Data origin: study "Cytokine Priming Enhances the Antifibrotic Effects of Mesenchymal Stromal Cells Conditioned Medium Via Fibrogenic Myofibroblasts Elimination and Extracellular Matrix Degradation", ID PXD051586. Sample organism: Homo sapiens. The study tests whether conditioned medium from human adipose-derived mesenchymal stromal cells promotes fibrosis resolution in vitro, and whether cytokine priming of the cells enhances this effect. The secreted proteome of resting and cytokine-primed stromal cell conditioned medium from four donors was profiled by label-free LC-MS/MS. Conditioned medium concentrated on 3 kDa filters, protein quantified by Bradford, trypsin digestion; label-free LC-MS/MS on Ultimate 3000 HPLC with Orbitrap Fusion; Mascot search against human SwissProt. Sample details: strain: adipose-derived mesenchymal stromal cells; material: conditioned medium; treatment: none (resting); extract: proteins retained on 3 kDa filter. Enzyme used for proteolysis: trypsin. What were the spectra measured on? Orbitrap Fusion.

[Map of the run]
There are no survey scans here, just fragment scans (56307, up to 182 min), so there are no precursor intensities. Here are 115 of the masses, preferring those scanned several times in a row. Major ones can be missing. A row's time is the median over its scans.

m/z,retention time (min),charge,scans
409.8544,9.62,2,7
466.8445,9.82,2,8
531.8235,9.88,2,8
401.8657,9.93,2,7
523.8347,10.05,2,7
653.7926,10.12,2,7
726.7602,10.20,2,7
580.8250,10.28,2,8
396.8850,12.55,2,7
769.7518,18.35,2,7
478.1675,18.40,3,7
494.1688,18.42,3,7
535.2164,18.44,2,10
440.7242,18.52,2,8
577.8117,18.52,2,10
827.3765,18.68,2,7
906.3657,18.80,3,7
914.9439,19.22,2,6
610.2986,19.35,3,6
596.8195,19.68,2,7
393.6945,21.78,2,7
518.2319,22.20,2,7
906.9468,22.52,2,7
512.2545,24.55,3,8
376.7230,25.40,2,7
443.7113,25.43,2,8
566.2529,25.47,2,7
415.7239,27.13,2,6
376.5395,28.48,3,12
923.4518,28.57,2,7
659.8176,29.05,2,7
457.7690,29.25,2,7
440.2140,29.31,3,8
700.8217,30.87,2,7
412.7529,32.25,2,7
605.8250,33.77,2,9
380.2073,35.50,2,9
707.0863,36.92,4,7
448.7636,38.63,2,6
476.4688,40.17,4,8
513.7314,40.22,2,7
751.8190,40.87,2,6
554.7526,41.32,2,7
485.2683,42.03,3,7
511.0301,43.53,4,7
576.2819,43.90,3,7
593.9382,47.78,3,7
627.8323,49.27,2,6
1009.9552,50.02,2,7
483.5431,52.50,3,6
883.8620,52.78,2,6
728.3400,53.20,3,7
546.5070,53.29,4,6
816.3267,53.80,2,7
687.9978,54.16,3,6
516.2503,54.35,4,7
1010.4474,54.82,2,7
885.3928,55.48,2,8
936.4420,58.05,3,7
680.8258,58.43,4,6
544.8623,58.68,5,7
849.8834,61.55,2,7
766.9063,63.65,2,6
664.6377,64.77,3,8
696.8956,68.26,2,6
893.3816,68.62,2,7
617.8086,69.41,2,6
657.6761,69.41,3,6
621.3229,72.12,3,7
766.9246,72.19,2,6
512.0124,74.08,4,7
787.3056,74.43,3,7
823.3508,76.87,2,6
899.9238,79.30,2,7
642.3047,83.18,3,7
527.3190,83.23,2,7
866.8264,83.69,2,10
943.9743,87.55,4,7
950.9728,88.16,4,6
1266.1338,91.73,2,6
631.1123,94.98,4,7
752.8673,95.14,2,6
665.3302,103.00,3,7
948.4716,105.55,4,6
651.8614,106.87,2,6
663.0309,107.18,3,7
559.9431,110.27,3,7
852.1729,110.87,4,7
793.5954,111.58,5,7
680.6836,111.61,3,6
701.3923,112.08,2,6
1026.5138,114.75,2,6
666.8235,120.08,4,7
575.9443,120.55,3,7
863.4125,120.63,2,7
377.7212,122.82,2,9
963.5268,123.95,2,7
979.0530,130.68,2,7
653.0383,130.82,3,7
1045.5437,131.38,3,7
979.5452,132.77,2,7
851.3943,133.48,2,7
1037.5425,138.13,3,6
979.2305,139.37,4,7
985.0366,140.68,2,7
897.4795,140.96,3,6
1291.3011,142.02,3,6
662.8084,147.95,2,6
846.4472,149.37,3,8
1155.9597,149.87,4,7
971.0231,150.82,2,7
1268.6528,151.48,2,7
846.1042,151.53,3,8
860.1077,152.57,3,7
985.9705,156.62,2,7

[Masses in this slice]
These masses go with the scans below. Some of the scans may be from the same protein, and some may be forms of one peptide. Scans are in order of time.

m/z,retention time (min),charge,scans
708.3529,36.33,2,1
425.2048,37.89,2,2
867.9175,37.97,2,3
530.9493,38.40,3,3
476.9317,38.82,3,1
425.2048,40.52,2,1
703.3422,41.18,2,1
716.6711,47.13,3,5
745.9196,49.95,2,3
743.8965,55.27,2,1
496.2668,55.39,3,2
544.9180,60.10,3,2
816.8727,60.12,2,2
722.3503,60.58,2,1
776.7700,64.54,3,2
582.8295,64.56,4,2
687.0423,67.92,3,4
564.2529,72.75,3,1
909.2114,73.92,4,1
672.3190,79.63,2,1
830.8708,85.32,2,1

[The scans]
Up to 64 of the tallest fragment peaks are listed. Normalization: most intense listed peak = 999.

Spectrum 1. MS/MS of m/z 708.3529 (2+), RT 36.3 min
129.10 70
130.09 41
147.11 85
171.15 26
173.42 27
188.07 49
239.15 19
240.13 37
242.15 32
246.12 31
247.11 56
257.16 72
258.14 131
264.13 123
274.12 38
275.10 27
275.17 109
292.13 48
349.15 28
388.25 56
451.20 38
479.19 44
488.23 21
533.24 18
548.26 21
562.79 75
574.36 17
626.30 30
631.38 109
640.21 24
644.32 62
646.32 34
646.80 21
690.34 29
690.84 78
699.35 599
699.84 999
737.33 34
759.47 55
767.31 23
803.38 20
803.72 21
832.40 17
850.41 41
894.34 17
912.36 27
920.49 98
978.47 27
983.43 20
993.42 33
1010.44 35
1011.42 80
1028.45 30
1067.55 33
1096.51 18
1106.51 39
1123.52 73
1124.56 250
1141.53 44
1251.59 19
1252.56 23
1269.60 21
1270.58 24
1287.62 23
Assignments: y1-H2O+ 129.10 | y1-NH3+ 130.09 | y1+ 147.11 | internal IQ 242.15 | y2-H2O+ 257.16 | y2-NH3+ 258.14 | a2+ 264.13 | b2-H2O+ 274.12 | b2-NH3+ 275.10 | y2+ 275.17 | b2+ 292.13 | b3+ 349.15 | y3+ 388.25 | b4-NH3+ 479.19 | y10++ 562.79 | y5+ 574.36 | b11-H2O++ 626.30 | y6+ 631.38 | b5-NH3+ 640.21 | y11++ 644.32 | prec-H2O++ 699.35 | prec-NH3++ 699.84 | y7+ 759.47 | b6-H2O+ 767.31 | b8-NH3+ 912.36 | y8+ 920.49 | b9-H2O+ 1010.44 | b9-NH3+ 1011.42 | b9+ 1028.45 | y9+ 1067.55 | b10-H2O+ 1123.52 | b10+ 1141.53 | b11-H2O+ 1251.59 | b11-NH3+ 1252.56 | b11+ 1269.60
Leading candidate: QYGFC[+58.0055]KGSVIQK
ID confidence: very high
Source protein: Alpha-2-HS-glycoprotein (AHSG, P12763, Bos taurus), a common contaminant

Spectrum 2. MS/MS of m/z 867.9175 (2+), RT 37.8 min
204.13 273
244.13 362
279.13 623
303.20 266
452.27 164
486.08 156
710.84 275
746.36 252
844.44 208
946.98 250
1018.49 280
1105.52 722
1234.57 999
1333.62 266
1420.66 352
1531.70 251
Assignments: y2+ 204.13 | b3+ 244.13 | y3+ 303.20 | y14++ 710.84 | y15++ 746.36 | y8+ 844.44 | y10+ 1018.49 | y11+ 1105.52 | y12+ 1234.57 | y13+ 1333.62 | y14+ 1420.66 | b16+ 1531.70
Leading candidate: SGVASVESSSGEAFHVGK
ID confidence: very high
Source protein: Alpha-2-HS-glycoprotein (AHSG, P12763, Bos taurus), a common contaminant

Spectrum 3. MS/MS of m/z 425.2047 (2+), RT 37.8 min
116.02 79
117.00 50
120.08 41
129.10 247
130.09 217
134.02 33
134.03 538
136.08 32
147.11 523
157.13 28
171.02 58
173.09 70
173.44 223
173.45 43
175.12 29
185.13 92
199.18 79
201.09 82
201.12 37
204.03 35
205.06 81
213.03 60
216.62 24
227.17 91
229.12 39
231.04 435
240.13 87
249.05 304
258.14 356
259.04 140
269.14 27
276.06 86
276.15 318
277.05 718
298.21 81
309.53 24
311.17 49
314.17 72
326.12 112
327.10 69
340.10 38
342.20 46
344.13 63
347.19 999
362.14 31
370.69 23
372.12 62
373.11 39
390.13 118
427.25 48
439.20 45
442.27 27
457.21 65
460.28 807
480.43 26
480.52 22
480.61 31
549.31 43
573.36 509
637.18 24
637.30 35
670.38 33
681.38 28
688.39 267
Assignments: y1-H2O+ 129.10 | y1-NH3+ 130.09 | a1+ 134.03 | y1+ 147.11 | internal LA-CO 157.13 | internal AE-CO 173.09 | internal LA 185.13 | internal LL-CO 199.18 | internal AE 201.09 | internal N[+0.9840]L-CO 201.12 | internal LL 227.17 | internal N[+0.9840]L 229.12 | a2+ 249.05 | y2-H2O+ 258.14 | b2-H2O+ 259.04 | y2+ 276.15 | b2+ 277.05 | internal LLA 298.21 | internal LAE 314.17 | internal N[+0.9840]LL 342.20 | y3+ 347.19 | a3+ 362.14 | b3-H2O+ 372.12 | b3-NH3+ 373.11 | b3+ 390.13 | internal LLAE 427.25 | y4-H2O+ 442.27 | y4+ 460.28 | y5+ 573.36 | y6-H2O+ 670.38 | y6+ 688.39
Leading candidate: C[+58.0055]N[+0.9840]LLAEK
ID confidence: very high
Source protein: Alpha-2-HS-glycoprotein (AHSG, P12763, Bos taurus), a common contaminant

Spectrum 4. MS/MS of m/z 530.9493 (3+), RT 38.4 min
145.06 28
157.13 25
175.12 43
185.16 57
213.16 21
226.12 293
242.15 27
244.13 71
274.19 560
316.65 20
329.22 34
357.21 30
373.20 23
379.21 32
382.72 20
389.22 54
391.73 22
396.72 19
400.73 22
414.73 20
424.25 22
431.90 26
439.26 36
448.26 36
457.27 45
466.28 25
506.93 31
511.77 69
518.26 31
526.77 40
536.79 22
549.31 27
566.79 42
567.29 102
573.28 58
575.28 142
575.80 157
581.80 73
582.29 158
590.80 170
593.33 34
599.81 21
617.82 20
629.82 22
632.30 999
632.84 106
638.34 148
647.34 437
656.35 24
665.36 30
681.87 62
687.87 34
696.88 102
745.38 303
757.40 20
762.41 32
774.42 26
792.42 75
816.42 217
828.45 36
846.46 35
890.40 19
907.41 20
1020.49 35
Assignments: b2+ 145.06 | y1+ 175.12 | internal VI-CO 185.16 | internal VI 213.16 | b3-H2O+ 226.12 | internal IQ 242.15 | b3+ 244.13 | y2+ 274.19 | y6++ 316.65 | a4+ 329.22 | b4+ 357.21 | y7++ 373.20 | b6-H2O++ 379.21 | y3+ 389.22 | b7-H2O++ 414.73 | y4+ 518.26 | y5+ 575.28 | y10++ 617.82 | y6+ 632.30 | y11-H2O++ 665.36 | y7+ 745.38 | b6-H2O+ 757.40 | y8+ 816.42 | b7-H2O+ 828.45 | b7+ 846.46
Leading candidate: GSVIQK[+162.0528]ALGGEDVR
ID confidence: high
Source protein: Alpha-2-HS-glycoprotein (AHSG, P12763, Bos taurus), a common contaminant

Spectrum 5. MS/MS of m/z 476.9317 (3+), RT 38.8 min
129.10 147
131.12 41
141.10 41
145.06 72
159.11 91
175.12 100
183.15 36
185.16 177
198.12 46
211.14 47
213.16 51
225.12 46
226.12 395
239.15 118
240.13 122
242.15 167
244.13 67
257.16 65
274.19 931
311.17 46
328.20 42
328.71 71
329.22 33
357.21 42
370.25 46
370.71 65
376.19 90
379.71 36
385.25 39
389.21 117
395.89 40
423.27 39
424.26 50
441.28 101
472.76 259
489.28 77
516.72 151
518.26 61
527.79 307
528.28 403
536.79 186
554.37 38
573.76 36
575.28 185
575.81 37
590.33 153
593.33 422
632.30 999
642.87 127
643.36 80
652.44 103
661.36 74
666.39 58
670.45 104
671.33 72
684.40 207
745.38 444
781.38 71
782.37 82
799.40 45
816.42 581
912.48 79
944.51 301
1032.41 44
Relative to scan 4, this peptide measures about 162.05 Da lighter. The peaks in common include that scan's y1+, y2+, y3+, y4+, y5+, y6+, y7+ and y8+. Moved by the same mass, divided by the ion's charge: that scan's b7+ to 684.40, y10++ to 536.79.
Assignments: b2+ 145.06 | y1+ 175.12 | internal VI-CO 185.16 | internal VI 213.16 | b3-H2O+ 226.12 | internal IQ 242.15 | b3+ 244.13 | y2-NH3+ 257.16 | y2+ 274.19 | internal QKA 328.20 | a4+ 329.22 | b4+ 357.21 | internal IQK 370.25 | y3+ 389.21 | y11+++ 395.89 | internal IQKA 441.28 | y9++ 472.76 | y4+ 518.26 | y10-H2O++ 527.79 | y10-NH3++ 528.28 | y10++ 536.79 | y5+ 575.28 | y11++ 593.33 | y6+ 632.30 | y12++ 642.87 | b7-H2O+ 666.39 | b7+ 684.40 | y7+ 745.38 | y8-NH3+ 799.40 | y8+ 816.42 | y9+ 944.51
Leading candidate: GSVIQKALGGEDVR
ID confidence: very high
Source protein: Alpha-2-HS-glycoprotein (AHSG, P12763, Bos taurus), a common contaminant

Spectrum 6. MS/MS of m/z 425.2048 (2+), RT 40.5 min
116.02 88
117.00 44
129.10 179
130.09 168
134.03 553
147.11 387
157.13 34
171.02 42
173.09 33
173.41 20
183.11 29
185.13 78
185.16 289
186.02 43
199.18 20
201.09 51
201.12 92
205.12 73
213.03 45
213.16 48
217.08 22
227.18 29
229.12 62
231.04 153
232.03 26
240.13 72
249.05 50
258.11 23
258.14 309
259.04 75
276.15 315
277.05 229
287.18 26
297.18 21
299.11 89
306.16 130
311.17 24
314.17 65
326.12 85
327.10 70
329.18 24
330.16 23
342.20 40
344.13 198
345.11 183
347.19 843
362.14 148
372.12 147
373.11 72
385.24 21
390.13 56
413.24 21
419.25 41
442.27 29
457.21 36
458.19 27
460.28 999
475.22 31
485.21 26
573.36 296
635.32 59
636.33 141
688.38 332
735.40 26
The same precursor as scan 3, but 3 min later. Shared peaks include that scan's b2+, b3+, y1+, y2+, y3+, y4+, y5+ and y6+.
Assignments: y1-H2O+ 129.10 | y1-NH3+ 130.09 | a1+ 134.03 | y1+ 147.11 | internal LA-CO 157.13 | internal AE-CO 173.09 | internal LA 185.13 | internal LL-CO 199.18 | internal AE 201.09 | internal N[+0.9840]L-CO 201.12 | internal LL 227.18 | internal N[+0.9840]L 229.12 | a2+ 249.05 | y2-H2O+ 258.14 | b2-H2O+ 259.04 | y2+ 276.15 | b2+ 277.05 | y5++ 287.18 | internal LAE 314.17 | y3-H2O+ 329.18 | y3-NH3+ 330.16 | internal N[+0.9840]LL 342.20 | y3+ 347.19 | a3+ 362.14 | b3-H2O+ 372.12 | b3-NH3+ 373.11 | b3+ 390.13 | internal N[+0.9840]LLA 413.24 | y4-H2O+ 442.27 | y4+ 460.28 | b4-H2O+ 485.21 | y5+ 573.36 | y6+ 688.38
Leading candidate: C[+58.0055]N[+0.9840]LLAEK
ID confidence: very high
Source protein: Alpha-2-HS-glycoprotein (AHSG, P12763, Bos taurus), a common contaminant

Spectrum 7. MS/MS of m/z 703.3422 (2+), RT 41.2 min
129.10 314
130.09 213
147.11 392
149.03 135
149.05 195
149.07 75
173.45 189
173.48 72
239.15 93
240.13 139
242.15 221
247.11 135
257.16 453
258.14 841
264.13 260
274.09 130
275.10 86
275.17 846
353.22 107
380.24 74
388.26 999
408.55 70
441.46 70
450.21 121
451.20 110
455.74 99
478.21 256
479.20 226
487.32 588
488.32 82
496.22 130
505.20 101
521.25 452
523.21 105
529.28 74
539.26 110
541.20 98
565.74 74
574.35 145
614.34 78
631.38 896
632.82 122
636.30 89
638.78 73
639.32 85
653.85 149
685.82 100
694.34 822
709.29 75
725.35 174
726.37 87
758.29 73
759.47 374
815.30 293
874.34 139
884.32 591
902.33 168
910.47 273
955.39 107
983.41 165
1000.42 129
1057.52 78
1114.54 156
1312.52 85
Compared with scan 1, this peptide measures about 10.02 Da lighter. The peaks in common include that scan's y1+, y2+, y3+, y5+, y6+ and y7+. Shifted by that mass, divided by the ion's charge: scan 1's y8+ to 910.47, y9+ to 1057.52, y11++ to 639.32.
Assignments: y1-H2O+ 129.10 | y1-NH3+ 130.09 | y1+ 147.11 | internal IQ 242.15 | y2-H2O+ 257.16 | y2-NH3+ 258.14 | a2+ 264.13 | b2-NH3+ 275.10 | y2+ 275.17 | y7++ 380.24 | y3+ 388.26 | y8++ 455.74 | b4-H2O+ 478.21 | b4-NH3+ 479.20 | y4+ 487.32 | b4+ 496.22 | y9++ 529.28 | y5+ 574.35 | y6-NH3+ 614.34 | y6+ 631.38 | y11++ 639.32 | prec-H2O++ 694.34 | b6-NH3+ 758.29 | y7+ 759.47 | b7-NH3+ 815.30 | b8-NH3+ 902.33 | y8+ 910.47 | b9-H2O+ 1000.42 | y9+ 1057.52 | y10+ 1114.54
Leading candidate: QYGFC[+47.9847]KGSVIQK
ID confidence: high
Source protein: Alpha-2-HS-glycoprotein (AHSG, P12763, Bos taurus), a common contaminant

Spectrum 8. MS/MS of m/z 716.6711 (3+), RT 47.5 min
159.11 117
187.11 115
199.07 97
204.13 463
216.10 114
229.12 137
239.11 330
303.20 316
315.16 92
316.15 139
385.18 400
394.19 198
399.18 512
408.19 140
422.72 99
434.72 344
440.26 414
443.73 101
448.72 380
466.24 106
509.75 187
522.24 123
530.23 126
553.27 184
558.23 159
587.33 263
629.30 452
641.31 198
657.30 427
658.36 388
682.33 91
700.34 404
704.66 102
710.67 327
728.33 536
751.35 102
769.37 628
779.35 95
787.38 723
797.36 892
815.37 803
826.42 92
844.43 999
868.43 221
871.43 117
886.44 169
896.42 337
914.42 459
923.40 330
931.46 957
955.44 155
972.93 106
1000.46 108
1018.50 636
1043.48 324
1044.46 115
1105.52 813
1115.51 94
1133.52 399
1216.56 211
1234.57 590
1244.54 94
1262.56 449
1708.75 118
Assignments: nothing assigned
Leading candidate: not identified

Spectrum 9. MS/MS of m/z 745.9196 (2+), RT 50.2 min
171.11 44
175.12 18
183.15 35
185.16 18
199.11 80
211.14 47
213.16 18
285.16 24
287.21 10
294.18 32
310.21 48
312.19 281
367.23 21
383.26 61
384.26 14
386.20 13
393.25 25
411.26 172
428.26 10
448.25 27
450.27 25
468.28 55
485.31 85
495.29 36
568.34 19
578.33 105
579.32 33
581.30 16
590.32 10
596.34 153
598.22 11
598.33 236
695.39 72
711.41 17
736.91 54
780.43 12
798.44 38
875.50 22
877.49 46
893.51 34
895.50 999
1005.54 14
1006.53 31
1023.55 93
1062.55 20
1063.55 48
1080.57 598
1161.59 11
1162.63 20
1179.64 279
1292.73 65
Assignments: a2+ 171.11 | y1+ 175.12 | internal PI-CO 183.15 | internal IV-CO 185.16 | b2+ 199.11 | internal PI 211.14 | internal IV 213.16 | internal VGQ 285.16 | b3-H2O+ 294.18 | internal PIV 310.21 | b3+ 312.19 | internal PIVG 367.23 | a4+ 383.26 | b4-H2O+ 393.25 | b4+ 411.26 | y4+ 428.26 | y9++ 448.25 | b5-H2O+ 450.27 | b5+ 468.28 | internal PIVGQ 495.29 | a6+ 568.34 | b6-H2O+ 578.33 | y6-NH3+ 581.30 | y12++ 590.32 | b6+ 596.34 | y6+ 598.33 | y14++ 695.39 | y7+ 711.41 | prec-H2O++ 736.91 | b8+ 780.43 | y8+ 798.44 | b9-H2O+ 875.50 | y9-H2O+ 877.49 | b9+ 893.51 | y9+ 895.50 | y10-H2O+ 1005.54 | y10-NH3+ 1006.53 | y10+ 1023.55 | y11-NH3+ 1063.55 | y11+ 1080.57 | y12-NH3+ 1162.63 | y12+ 1179.64 | y13+ 1292.73
Leading candidate: TPIVGQPSIP[+15.9949]GGPVR
ID confidence: moderate
Source protein: Alpha-2-HS-glycoprotein (AHSG, P12763, Bos taurus), a common contaminant, if the peptide is right

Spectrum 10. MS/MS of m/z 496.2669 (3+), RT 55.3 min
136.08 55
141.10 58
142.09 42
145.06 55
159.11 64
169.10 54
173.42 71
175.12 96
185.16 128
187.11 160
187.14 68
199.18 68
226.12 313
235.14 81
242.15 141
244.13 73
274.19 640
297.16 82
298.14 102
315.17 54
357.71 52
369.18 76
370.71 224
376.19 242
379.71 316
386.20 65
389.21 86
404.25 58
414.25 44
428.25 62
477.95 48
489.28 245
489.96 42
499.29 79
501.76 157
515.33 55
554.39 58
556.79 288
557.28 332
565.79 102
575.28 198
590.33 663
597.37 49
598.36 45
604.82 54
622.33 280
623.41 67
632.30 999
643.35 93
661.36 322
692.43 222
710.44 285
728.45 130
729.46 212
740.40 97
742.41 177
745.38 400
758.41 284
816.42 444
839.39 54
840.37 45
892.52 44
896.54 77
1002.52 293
Compared with scan 5, this peptide measures about 58.01 Da heavier. Recurring here: that scan's b3+, y1+, y2+, y3+, y5+, y6+, y7+ and y8+. Shifted by that mass, divided by the ion's charge: scan 5's b7+ to 742.41, y9+ to 1002.52, y9++ to 501.76, y10++ to 565.79, y11++ to 622.33.
Assignments: b2+ 145.06 | internal SV-CO 159.11 | internal SV-H2O 169.10 | y1+ 175.12 | internal SV 187.11 | b3-H2O+ 226.12 | internal IQ 242.15 | b3+ 244.13 | y2+ 274.19 | internal QK[+58.0055] 315.17 | internal QK[+58.0055]A 386.20 | y3+ 389.21 | b8++ 428.25 | internal IQK[+58.0055]A 499.29 | y9++ 501.76 | y10-H2O++ 556.79 | y10-NH3++ 557.28 | y10++ 565.79 | y5+ 575.28 | y11++ 622.33 | y6+ 632.30 | b7+ 742.41 | y7+ 745.38 | y8+ 816.42 | y9+ 1002.52
Leading candidate: GSVIQK[+58.0055]ALGGEDVR
ID confidence: moderate
Source protein: Alpha-2-HS-glycoprotein (AHSG, P12763, Bos taurus), a common contaminant, if the peptide is right

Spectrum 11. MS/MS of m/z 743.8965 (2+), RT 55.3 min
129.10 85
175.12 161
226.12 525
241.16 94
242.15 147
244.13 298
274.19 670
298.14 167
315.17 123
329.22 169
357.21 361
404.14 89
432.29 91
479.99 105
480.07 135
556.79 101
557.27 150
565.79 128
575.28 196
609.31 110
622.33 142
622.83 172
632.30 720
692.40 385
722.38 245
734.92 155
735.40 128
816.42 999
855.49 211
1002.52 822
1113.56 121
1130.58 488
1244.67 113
Relative to scan 5, this peptide measures about 58.01 Da heavier. Shared peaks include that scan's b3+, b4+, y1+, y2+, y5+, y6+ and y8+. Moved by the same mass, divided by the ion's charge: scan 5's y9+ to 1002.52, y10++ to 565.79, y11++ to 622.33.
Assignments: y1+ 175.12 | b3-H2O+ 226.12 | internal IQ 242.15 | b3+ 244.13 | y2+ 274.19 | internal QK[+58.0055] 315.17 | a4+ 329.22 | b4+ 357.21 | y10-H2O++ 556.79 | y5-H2O+ 557.27 | y10++ 565.79 | y5+ 575.28 | y11++ 622.33 | y11++ 13C 622.83 | y6+ 632.30 | y8+ 816.42 | b8+ 855.49 | y9+ 1002.52 | y10-NH3+ 1113.56 | y10+ 1130.58
Leading candidate: GSVIQK[+58.0055]ALGGEDVR
ID confidence: moderate
Source protein: Alpha-2-HS-glycoprotein (AHSG, P12763, Bos taurus), a common contaminant, if the peptide is right

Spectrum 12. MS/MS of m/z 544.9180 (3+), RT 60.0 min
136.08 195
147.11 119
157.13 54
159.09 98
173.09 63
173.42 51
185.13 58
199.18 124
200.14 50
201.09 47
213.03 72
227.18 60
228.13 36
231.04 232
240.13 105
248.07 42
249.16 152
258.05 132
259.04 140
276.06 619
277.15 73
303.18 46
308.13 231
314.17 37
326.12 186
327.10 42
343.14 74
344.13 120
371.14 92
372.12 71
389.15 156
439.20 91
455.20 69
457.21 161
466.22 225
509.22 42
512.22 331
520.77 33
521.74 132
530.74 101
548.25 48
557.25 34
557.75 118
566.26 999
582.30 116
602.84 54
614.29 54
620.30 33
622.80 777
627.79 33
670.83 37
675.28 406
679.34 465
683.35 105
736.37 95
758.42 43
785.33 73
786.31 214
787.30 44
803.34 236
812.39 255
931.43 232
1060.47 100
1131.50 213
Assignments: Imm-Y 136.08 | y1+ 147.11 | internal LA-CO 157.13 | internal AE-CO 173.09 | internal LA 185.13 | internal LL-CO 199.18 | internal NL-CO 200.14 | internal AE 201.09 | internal LL 227.18 | internal NL 228.13 | a2+ 248.07 | b2-H2O+ 258.05 | b2-NH3+ 259.04 | b2+ 276.06 | y2+ 308.13 | internal LAE 314.17 | b3-H2O+ 371.14 | b3-NH3+ 372.12 | b3+ 389.15 | y3+ 455.20 | y7++ 466.22 | y4+ 512.22 | y8-H2O++ 521.74 | y8++ 530.74 | y9-H2O++ 557.25 | y9-NH3++ 557.75 | y9++ 566.26 | y10-NH3++ 614.29 | y10++ 622.80 | y11-NH3++ 670.83 | y5+ 675.28 | y11++ 679.34 | y12++ 736.37 | y6-NH3+ 786.31 | y6+ 803.34 | b7-H2O+ 812.39 | y7+ 931.43 | y8+ 1060.47 | y9+ 1131.50
Leading candidate: C[+58.0055]NLLAEKQYGFC[+58.0055]K
ID confidence: very high
Source protein: Alpha-2-HS-glycoprotein (AHSG, P12763, Bos taurus), a common contaminant

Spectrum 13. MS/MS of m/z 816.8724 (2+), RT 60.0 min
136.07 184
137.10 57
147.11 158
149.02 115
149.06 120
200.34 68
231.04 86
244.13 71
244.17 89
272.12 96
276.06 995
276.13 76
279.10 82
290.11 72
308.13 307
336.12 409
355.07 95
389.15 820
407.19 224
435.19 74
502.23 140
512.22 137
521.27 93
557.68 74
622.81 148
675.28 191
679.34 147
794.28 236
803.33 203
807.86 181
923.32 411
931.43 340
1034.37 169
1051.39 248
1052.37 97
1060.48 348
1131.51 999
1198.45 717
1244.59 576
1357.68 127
The same neutral mass as scan 12, at another charge and at about the same time. The peaks in common include scan 12's y4+, y5+, y6+, y7+, y8+, y9+, y10++ and y11++.
Assignments: Imm-Y 136.07 | y1+ 147.11 | b2+ 276.06 | y2-H2O+ 290.11 | y2+ 308.13 | b3+ 389.15 | b7-NH3++ 407.19 | b4+ 502.23 | y4+ 512.22 | y10++ 622.81 | y5+ 675.28 | y11++ 679.34 | y6+ 803.33 | prec-H2O++ 807.86 | y7+ 931.43 | y8+ 1060.48 | y9+ 1131.51 | y10+ 1244.59 | y11+ 1357.68
Leading candidate: C[+58.0055]NLLAEKQYGFC[+58.0055]K
ID confidence: very high
Source protein: Alpha-2-HS-glycoprotein (AHSG, P12763, Bos taurus), a common contaminant

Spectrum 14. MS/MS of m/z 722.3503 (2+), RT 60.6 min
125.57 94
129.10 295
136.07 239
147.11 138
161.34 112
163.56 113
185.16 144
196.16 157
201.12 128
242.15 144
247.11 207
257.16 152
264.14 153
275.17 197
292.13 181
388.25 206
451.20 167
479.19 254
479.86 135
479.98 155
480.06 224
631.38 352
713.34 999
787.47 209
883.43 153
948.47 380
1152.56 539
Relative to scan 1, this peptide measures about 27.99 Da heavier. The peaks in common include that scan's b2+, y1+, y2+, y3+ and y6+. Moved by the same mass: that scan's y7+ to 787.47, y8+ to 948.47.
Assignments: y1-H2O+ 129.10 | Imm-Y 136.07 | y1+ 147.11 | internal IQ 242.15 | y2-H2O+ 257.16 | a2+ 264.14 | y2+ 275.17 | b2+ 292.13 | y3+ 388.25 | b8++ 479.19 | y6+ 631.38 | prec-H2O++ 713.34 | y7+ 787.47 | y8+ 948.47 | y10+ 1152.56
Leading candidate: QYGFC[+58.0055]K[+27.9949]GSVIQK
ID confidence: high
Source protein: Alpha-2-HS-glycoprotein (AHSG, P12763, Bos taurus), a common contaminant

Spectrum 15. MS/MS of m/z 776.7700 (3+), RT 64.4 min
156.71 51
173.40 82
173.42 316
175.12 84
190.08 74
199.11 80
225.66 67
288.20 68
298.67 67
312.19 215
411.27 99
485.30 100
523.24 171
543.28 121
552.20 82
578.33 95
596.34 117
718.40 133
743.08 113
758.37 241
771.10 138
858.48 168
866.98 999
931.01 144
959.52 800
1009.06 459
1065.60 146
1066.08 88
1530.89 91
Assignments: y1+ 175.12 | b2+ 199.11 | b3+ 312.19 | b6-H2O+ 578.33 | b6+ 596.34 | y13++ 718.40 | y21+++ 743.08 | y16++ 866.98 | y17++ 931.01 | y18++ 959.52 | y19++ 1009.06 | y20++ 1065.60
Leading candidate: TPIVGQPSIPGGPVRLC[+58.0055]PGRIR
ID confidence: high
Source protein: Alpha-2-HS-glycoprotein (AHSG, P12763, Bos taurus), a common contaminant

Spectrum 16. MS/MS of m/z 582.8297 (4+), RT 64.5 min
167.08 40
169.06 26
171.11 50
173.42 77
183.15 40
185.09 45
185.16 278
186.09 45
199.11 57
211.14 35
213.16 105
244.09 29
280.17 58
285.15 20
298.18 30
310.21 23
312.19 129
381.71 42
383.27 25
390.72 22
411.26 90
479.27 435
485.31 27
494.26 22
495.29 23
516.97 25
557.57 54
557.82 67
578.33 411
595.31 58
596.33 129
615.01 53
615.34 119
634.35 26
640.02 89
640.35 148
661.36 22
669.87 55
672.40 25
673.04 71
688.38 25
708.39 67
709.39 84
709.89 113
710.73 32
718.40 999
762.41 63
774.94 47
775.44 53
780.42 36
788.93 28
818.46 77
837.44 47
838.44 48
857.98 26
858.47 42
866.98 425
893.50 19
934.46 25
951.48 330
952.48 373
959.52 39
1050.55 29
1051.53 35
The same neutral mass as scan 15, in a different charge state and at about the same time. Shared peaks include that scan's b2+, b3+, b6+, y13++, y16++ and y18++.
Assignments: internal PS-H2O 167.08 | a2+ 171.11 | internal PI-CO 183.15 | internal PS 185.09 | internal IV-CO 185.16 | internal GQ 186.09 | b2+ 199.11 | internal PI 211.14 | internal IV 213.16 | internal PSI-H2O 280.17 | internal VGQ 285.15 | internal PSI 298.18 | internal PIV 310.21 | b3+ 312.19 | a4+ 383.27 | b4+ 411.26 | y13+++ 479.27 | internal PIVGQ 495.29 | y14+++ 516.97 | y21++++ 557.57 | y21++++ 13C 557.82 | y16+++ 578.33 | b6+ 596.33 | y18+++ 640.02 | y18+++ 13C 640.35 | y12-NH3++ 661.36 | y12++ 669.87 | y19+++ 673.04 | y13-NH3++ 709.89 | y20+++ 710.73 | y13++ 718.40 | b8-H2O+ 762.41 | y14++ 774.94 | y14++ 13C 775.44 | b8+ 780.42 | y15++ 818.46 | y16-H2O++ 857.98 | y16-NH3++ 858.47 | y16++ 866.98 | b9+ 893.50 | y18++ 959.52
Leading candidate: TPIVGQPSIPGGPVRLC[+58.0055]PGRIR
ID confidence: high
Source protein: Alpha-2-HS-glycoprotein (AHSG, P12763, Bos taurus), a common contaminant

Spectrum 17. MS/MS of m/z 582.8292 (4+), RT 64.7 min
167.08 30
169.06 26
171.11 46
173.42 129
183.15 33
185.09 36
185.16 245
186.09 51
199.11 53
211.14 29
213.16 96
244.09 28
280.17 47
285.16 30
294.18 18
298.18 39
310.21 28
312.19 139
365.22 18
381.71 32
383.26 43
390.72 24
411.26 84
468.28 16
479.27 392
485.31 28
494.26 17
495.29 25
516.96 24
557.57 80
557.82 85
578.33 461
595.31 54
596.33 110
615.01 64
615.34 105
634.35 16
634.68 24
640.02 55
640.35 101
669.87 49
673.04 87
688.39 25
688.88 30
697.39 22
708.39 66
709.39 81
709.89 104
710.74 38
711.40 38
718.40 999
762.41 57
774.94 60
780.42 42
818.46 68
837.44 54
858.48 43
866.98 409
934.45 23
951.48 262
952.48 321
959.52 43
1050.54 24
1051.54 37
Same neutral mass as scan 15, at another charge and at about the same time. Shared peaks include that scan's b2+, b3+, b6+, y13++, y16++ and y18++.
Assignments: internal PS-H2O 167.08 | a2+ 171.11 | internal PI-CO 183.15 | internal PS 185.09 | internal IV-CO 185.16 | internal GQ 186.09 | b2+ 199.11 | internal PI 211.14 | internal IV 213.16 | internal PSI-H2O 280.17 | internal VGQ 285.16 | b3-H2O+ 294.18 | internal PSI 298.18 | internal PIV 310.21 | b3+ 312.19 | a4+ 383.26 | b4+ 411.26 | b5+ 468.28 | y13+++ 479.27 | internal PIVGQ 495.29 | y14+++ 516.96 | y21++++ 557.57 | y21++++ 13C 557.82 | y16+++ 578.33 | b6+ 596.33 | y18+++ 640.02 | y18+++ 13C 640.35 | y12++ 669.87 | y19+++ 673.04 | y13-NH3++ 709.89 | y20+++ 710.74 | y13++ 718.40 | b8-H2O+ 762.41 | y14++ 774.94 | b8+ 780.42 | y15++ 818.46 | y16-NH3++ 858.48 | y16++ 866.98 | y18++ 959.52
Leading candidate: TPIVGQPSIPGGPVRLC[+58.0055]PGRIR
ID confidence: high
Source protein: Alpha-2-HS-glycoprotein (AHSG, P12763, Bos taurus), a common contaminant

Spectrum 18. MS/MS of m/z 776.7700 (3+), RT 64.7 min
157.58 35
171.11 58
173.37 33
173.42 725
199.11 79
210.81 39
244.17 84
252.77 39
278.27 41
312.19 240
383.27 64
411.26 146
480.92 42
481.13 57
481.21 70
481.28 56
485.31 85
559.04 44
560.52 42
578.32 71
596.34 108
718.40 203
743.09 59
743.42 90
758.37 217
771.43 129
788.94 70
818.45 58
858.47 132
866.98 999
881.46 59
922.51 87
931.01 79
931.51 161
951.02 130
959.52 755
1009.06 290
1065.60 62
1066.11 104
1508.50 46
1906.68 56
Same precursor as scan 15 and at about the same time. Recurring here: scan 15's b6+, y13++, y16++, y17++, y18++, y19++, y20++ and y21+++.
Assignments: a2+ 171.11 | b2+ 199.11 | b3+ 312.19 | a4+ 383.27 | b4+ 411.26 | b6-H2O+ 578.32 | b6+ 596.34 | y13++ 718.40 | y21+++ 743.09 | y21+++ 13C 743.42 | y15++ 818.45 | y16-NH3++ 858.47 | y16++ 866.98 | y17-NH3++ 922.51 | y17++ 931.01 | y17++ 13C 931.51 | y18-NH3++ 951.02 | y18++ 959.52 | y19++ 1009.06 | y20++ 1065.60 | y20++ 13C 1066.11
Leading candidate: TPIVGQPSIPGGPVRLC[+58.0055]PGRIR
ID confidence: high
Source protein: Alpha-2-HS-glycoprotein (AHSG, P12763, Bos taurus), a common contaminant

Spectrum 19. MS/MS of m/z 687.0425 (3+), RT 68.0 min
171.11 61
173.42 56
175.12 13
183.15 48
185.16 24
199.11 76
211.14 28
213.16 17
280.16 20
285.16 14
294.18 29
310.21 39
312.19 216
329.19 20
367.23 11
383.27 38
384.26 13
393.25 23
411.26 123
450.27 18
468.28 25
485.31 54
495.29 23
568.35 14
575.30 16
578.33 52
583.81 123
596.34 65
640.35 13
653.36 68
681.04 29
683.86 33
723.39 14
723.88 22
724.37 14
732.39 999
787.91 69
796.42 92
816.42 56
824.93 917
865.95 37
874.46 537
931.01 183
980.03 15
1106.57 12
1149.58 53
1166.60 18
Relative to scan 17, this peptide measures about 269.18 Da lighter. Recurring here: scan 17's b2+, b3+, b4+, b5+ and b6+. Moved by the same mass, divided by the ion's charge: that scan's y13++ to 583.81 (y11++ here), y14++ to 640.35 (y12++ here), y15++ to 683.86 (y13++ here), y16++ to 732.39 (y14++ here), y18++ to 824.93 (y16++ here).
Assignments: a2+ 171.11 | y1+ 175.12 | internal PI-CO 183.15 | internal IV-CO 185.16 | b2+ 199.11 | internal PI 211.14 | internal IV 213.16 | internal VGQ 285.16 | b3-H2O+ 294.18 | internal PIV 310.21 | b3+ 312.19 | y3+ 329.19 | internal PIVG 367.23 | a4+ 383.27 | b4-H2O+ 393.25 | b4+ 411.26 | b5-H2O+ 450.27 | b5+ 468.28 | internal PIVGQ 495.29 | a6+ 568.35 | y11-NH3++ 575.30 | b6-H2O+ 578.33 | y11++ 583.81 | b6+ 596.34 | y12++ 640.35 | y19+++ 653.36 | prec-H2O+++ 681.04 | y13++ 683.86 | y14-H2O++ 723.39 | y14-NH3++ 723.88 | y14++ 732.39 | y15-NH3++ 787.91 | y15++ 796.42 | y16-NH3++ 816.42 | y16++ 824.93 | y17++ 874.46 | y18++ 931.01 | y11-NH3+ 1149.58 | y11+ 1166.60
Leading candidate: TPIVGQPSIPGGPVRLC[+58.0055]PGR
ID confidence: very high
Source protein: Alpha-2-HS-glycoprotein (AHSG, P12763, Bos taurus), a common contaminant

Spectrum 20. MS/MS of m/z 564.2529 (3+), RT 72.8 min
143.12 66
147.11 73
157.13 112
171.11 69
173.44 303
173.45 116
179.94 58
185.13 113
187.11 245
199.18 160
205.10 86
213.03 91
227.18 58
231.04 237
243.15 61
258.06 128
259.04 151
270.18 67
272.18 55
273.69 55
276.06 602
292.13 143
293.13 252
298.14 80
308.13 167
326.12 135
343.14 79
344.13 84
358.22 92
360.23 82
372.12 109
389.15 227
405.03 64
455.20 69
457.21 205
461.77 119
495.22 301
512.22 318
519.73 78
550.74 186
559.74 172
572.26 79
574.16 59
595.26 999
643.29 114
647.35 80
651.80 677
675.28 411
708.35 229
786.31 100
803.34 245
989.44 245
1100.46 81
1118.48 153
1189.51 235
Compared with scan 12, the neutral mass is about 58.00 Da heavier. The peaks in common include scan 12's b2+, b3+, y1+, y2+, y3+, y4+, y5+ and y6+. Shifted by that mass, divided by the ion's charge: scan 12's y7+ to 989.44, y7++ to 495.22, y8+ to 1118.48, y8++ to 559.74, y9+ to 1189.51.
Assignments: y1+ 147.11 | internal LA-CO 157.13 | internal LA 185.13 | internal LL-CO 199.18 | internal GF 205.10 | internal LL 227.18 | b2-H2O+ 258.06 | b2-NH3+ 259.04 | b2+ 276.06 | internal QY 292.13 | y2+ 308.13 | b3-NH3+ 372.12 | b3+ 389.15 | y3+ 455.20 | y7++ 495.22 | y4+ 512.22 | y8-H2O++ 550.74 | y8++ 559.74 | y9++ 595.26 | y10-NH3++ 643.29 | y10++ 651.80 | y5+ 675.28 | y11++ 708.35 | y6-NH3+ 786.31 | y6+ 803.34 | y7+ 989.44 | y8+ 1118.48 | y9+ 1189.51
Leading candidate: C[+58.0055]NLLAEK[+58.0055]QYGFC[+58.0055]K
ID confidence: moderate
Source protein: Alpha-2-HS-glycoprotein (AHSG, P12763, Bos taurus), a common contaminant, if the peptide is right

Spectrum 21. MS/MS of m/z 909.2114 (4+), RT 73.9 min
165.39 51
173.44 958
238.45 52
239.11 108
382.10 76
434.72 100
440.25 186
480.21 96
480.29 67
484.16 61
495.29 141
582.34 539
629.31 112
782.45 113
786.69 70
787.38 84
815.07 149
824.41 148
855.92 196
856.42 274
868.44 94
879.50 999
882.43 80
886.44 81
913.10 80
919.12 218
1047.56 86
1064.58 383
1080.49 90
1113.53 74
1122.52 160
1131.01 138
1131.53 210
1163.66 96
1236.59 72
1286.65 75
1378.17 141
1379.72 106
Assignments: b2+ 239.11 | b9-H2O++ 434.72 | y9++ 440.25 | y10-H2O++ 495.29 | y6+ 582.34 | b6+ 629.31 | y8+ 782.45 | b23+++ 786.69 | b8+ 787.38 | b24+++ 824.41 | b9-H2O+ 868.44 | y9+ 879.50 | b9+ 886.44 | b27+++ 919.12 | y11-NH3+ 1047.56 | y11+ 1064.58 | b21++ 1080.49 | b22-NH3++ 1122.52 | b22++ 1131.01 | y12+ 1163.66 | b27++ 1378.17
Leading candidate: HTFSGVASVESSSGEAFHVGK[+58.0055]TPIVGQPSIPGGPVR
ID confidence: very low
Source protein: Alpha-2-HS-glycoprotein (AHSG, P12763, Bos taurus), a common contaminant, if the peptide is right

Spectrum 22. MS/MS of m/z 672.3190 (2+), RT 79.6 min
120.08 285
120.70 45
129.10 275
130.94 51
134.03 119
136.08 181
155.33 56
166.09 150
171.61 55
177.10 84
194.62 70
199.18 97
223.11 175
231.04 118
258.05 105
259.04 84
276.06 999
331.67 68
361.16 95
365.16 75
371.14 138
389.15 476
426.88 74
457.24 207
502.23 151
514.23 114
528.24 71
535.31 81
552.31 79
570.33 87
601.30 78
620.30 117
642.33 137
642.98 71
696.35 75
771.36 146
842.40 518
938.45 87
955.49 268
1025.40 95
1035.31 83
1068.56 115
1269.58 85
Against scan 13, this peptide measures about 289.11 Da lighter. Recurring here: that scan's b2+, b3+ and b4+. Shifted by that mass: that scan's y4+ to 223.11 (y2+ here), y6+ to 514.23 (y4+ here), y7+ to 642.33 (y5+ here), y8+ to 771.36 (y6+ here), y9+ to 842.40 (y7+ here).
Assignments: Imm-F 120.08 | a1+ 134.03 | Imm-Y 136.08 | y1+ 166.09 | y2+ 223.11 | b2-H2O+ 258.05 | b2-NH3+ 259.04 | b2+ 276.06 | a3+ 361.16 | b3-H2O+ 371.14 | b3+ 389.15 | internal AEKQ 457.24 | b4+ 502.23 | y4+ 514.23 | y5+ 642.33 | y6+ 771.36 | y7+ 842.40 | y8-NH3+ 938.45 | y8+ 955.49 | y9+ 1068.56
Leading candidate: C[+58.0055]NLLAEKQYGF
ID confidence: very high
Source protein: Alpha-2-HS-glycoprotein (AHSG, P12763, Bos taurus), a common contaminant

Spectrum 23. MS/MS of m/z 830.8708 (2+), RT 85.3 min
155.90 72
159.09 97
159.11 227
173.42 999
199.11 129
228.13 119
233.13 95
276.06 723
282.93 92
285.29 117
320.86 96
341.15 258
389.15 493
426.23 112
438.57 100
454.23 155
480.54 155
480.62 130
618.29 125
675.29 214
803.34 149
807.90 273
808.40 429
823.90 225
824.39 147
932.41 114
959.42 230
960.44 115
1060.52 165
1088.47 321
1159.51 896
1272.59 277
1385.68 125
Relative to scan 12, this peptide measures about 27.99 Da heavier. Recurring here: scan 12's b2+, b3+, y5+ and y6+. Moved by the same mass: scan 12's y7+ to 959.42, y8+ to 1088.47, y9+ to 1159.51.
Assignments: internal NL 228.13 | b2+ 276.06 | b3+ 389.15 | y5+ 675.29 | y6+ 803.34 | y7+ 959.42 | y8+ 1088.47 | y9+ 1159.51 | y10+ 1272.59 | y11+ 1385.68
Leading candidate: C[+58.0055]NLLAEK[+27.9949]QYGFC[+58.0055]K
ID confidence: high
Source protein: Alpha-2-HS-glycoprotein (AHSG, P12763, Bos taurus), a common contaminant

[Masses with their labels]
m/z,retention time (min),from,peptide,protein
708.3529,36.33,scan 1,QYGFC[+58.0055]KGSVIQK,"AHSG of Bos taurus, a contaminant"
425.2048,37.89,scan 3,C[+58.0055]N[+0.9840]LLAEK,"AHSG of Bos taurus, a contaminant"
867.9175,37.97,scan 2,SGVASVESSSGEAFHVGK,"AHSG of Bos taurus, a contaminant"
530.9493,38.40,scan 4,GSVIQK[+162.0528]ALGGEDVR,"AHSG of Bos taurus, a contaminant"
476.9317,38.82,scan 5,GSVIQKALGGEDVR,"AHSG of Bos taurus, a contaminant"
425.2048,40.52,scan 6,C[+58.0055]N[+0.9840]LLAEK,"AHSG of Bos taurus, a contaminant"
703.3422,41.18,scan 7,QYGFC[+47.9847]KGSVIQK,"AHSG of Bos taurus, a contaminant"
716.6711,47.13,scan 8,no label,-
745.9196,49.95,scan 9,TPIVGQPSIP[+15.9949]GGPVR (uncertain),"AHSG of Bos taurus, a contaminant, if the peptide is right"
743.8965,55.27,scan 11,GSVIQK[+58.0055]ALGGEDVR (uncertain),"AHSG of Bos taurus, a contaminant, if the peptide is right"
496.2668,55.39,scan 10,GSVIQK[+58.0055]ALGGEDVR (uncertain),"AHSG of Bos taurus, a contaminant, if the peptide is right"
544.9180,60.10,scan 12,C[+58.0055]NLLAEKQYGFC[+58.0055]K,"AHSG of Bos taurus, a contaminant"
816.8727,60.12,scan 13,C[+58.0055]NLLAEKQYGFC[+58.0055]K,"AHSG of Bos taurus, a contaminant"
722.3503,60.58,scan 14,QYGFC[+58.0055]K[+27.9949]GSVIQK,"AHSG of Bos taurus, a contaminant"
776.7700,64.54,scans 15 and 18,TPIVGQPSIPGGPVRLC[+58.0055]PGRIR,"AHSG of Bos taurus, a contaminant"
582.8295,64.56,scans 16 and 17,TPIVGQPSIPGGPVRLC[+58.0055]PGRIR,"AHSG of Bos taurus, a contaminant"
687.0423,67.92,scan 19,TPIVGQPSIPGGPVRLC[+58.0055]PGR,"AHSG of Bos taurus, a contaminant"
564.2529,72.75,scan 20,C[+58.0055]NLLAEK[+58.0055]QYGFC[+58.0055]K (uncertain),"AHSG of Bos taurus, a contaminant, if the peptide is right"
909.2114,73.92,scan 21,HTFSGVASVESSSGEAFHVGK[+58.0055]TPIVGQPSIPGGPVR (only a guess),"AHSG of Bos taurus, a contaminant, if the peptide is right"
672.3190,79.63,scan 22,C[+58.0055]NLLAEKQYGF,"AHSG of Bos taurus, a contaminant"
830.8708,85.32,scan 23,C[+58.0055]NLLAEK[+27.9949]QYGFC[+58.0055]K,"AHSG of Bos taurus, a contaminant"

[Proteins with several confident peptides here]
- Scans 1, 2, 3, 4, 5, 6, 7, 12, 13, 14, 15, 16, 17, 18, 19, 22 and 23: 8 peptides of Alpha-2-HS-glycoprotein (AHSG, P12763, Bos taurus), a common contaminant. These scans cover residues 219-245 and 316-355 of its 359 residues. Scans 9, 10, 11, 20 and 21 may belong here too.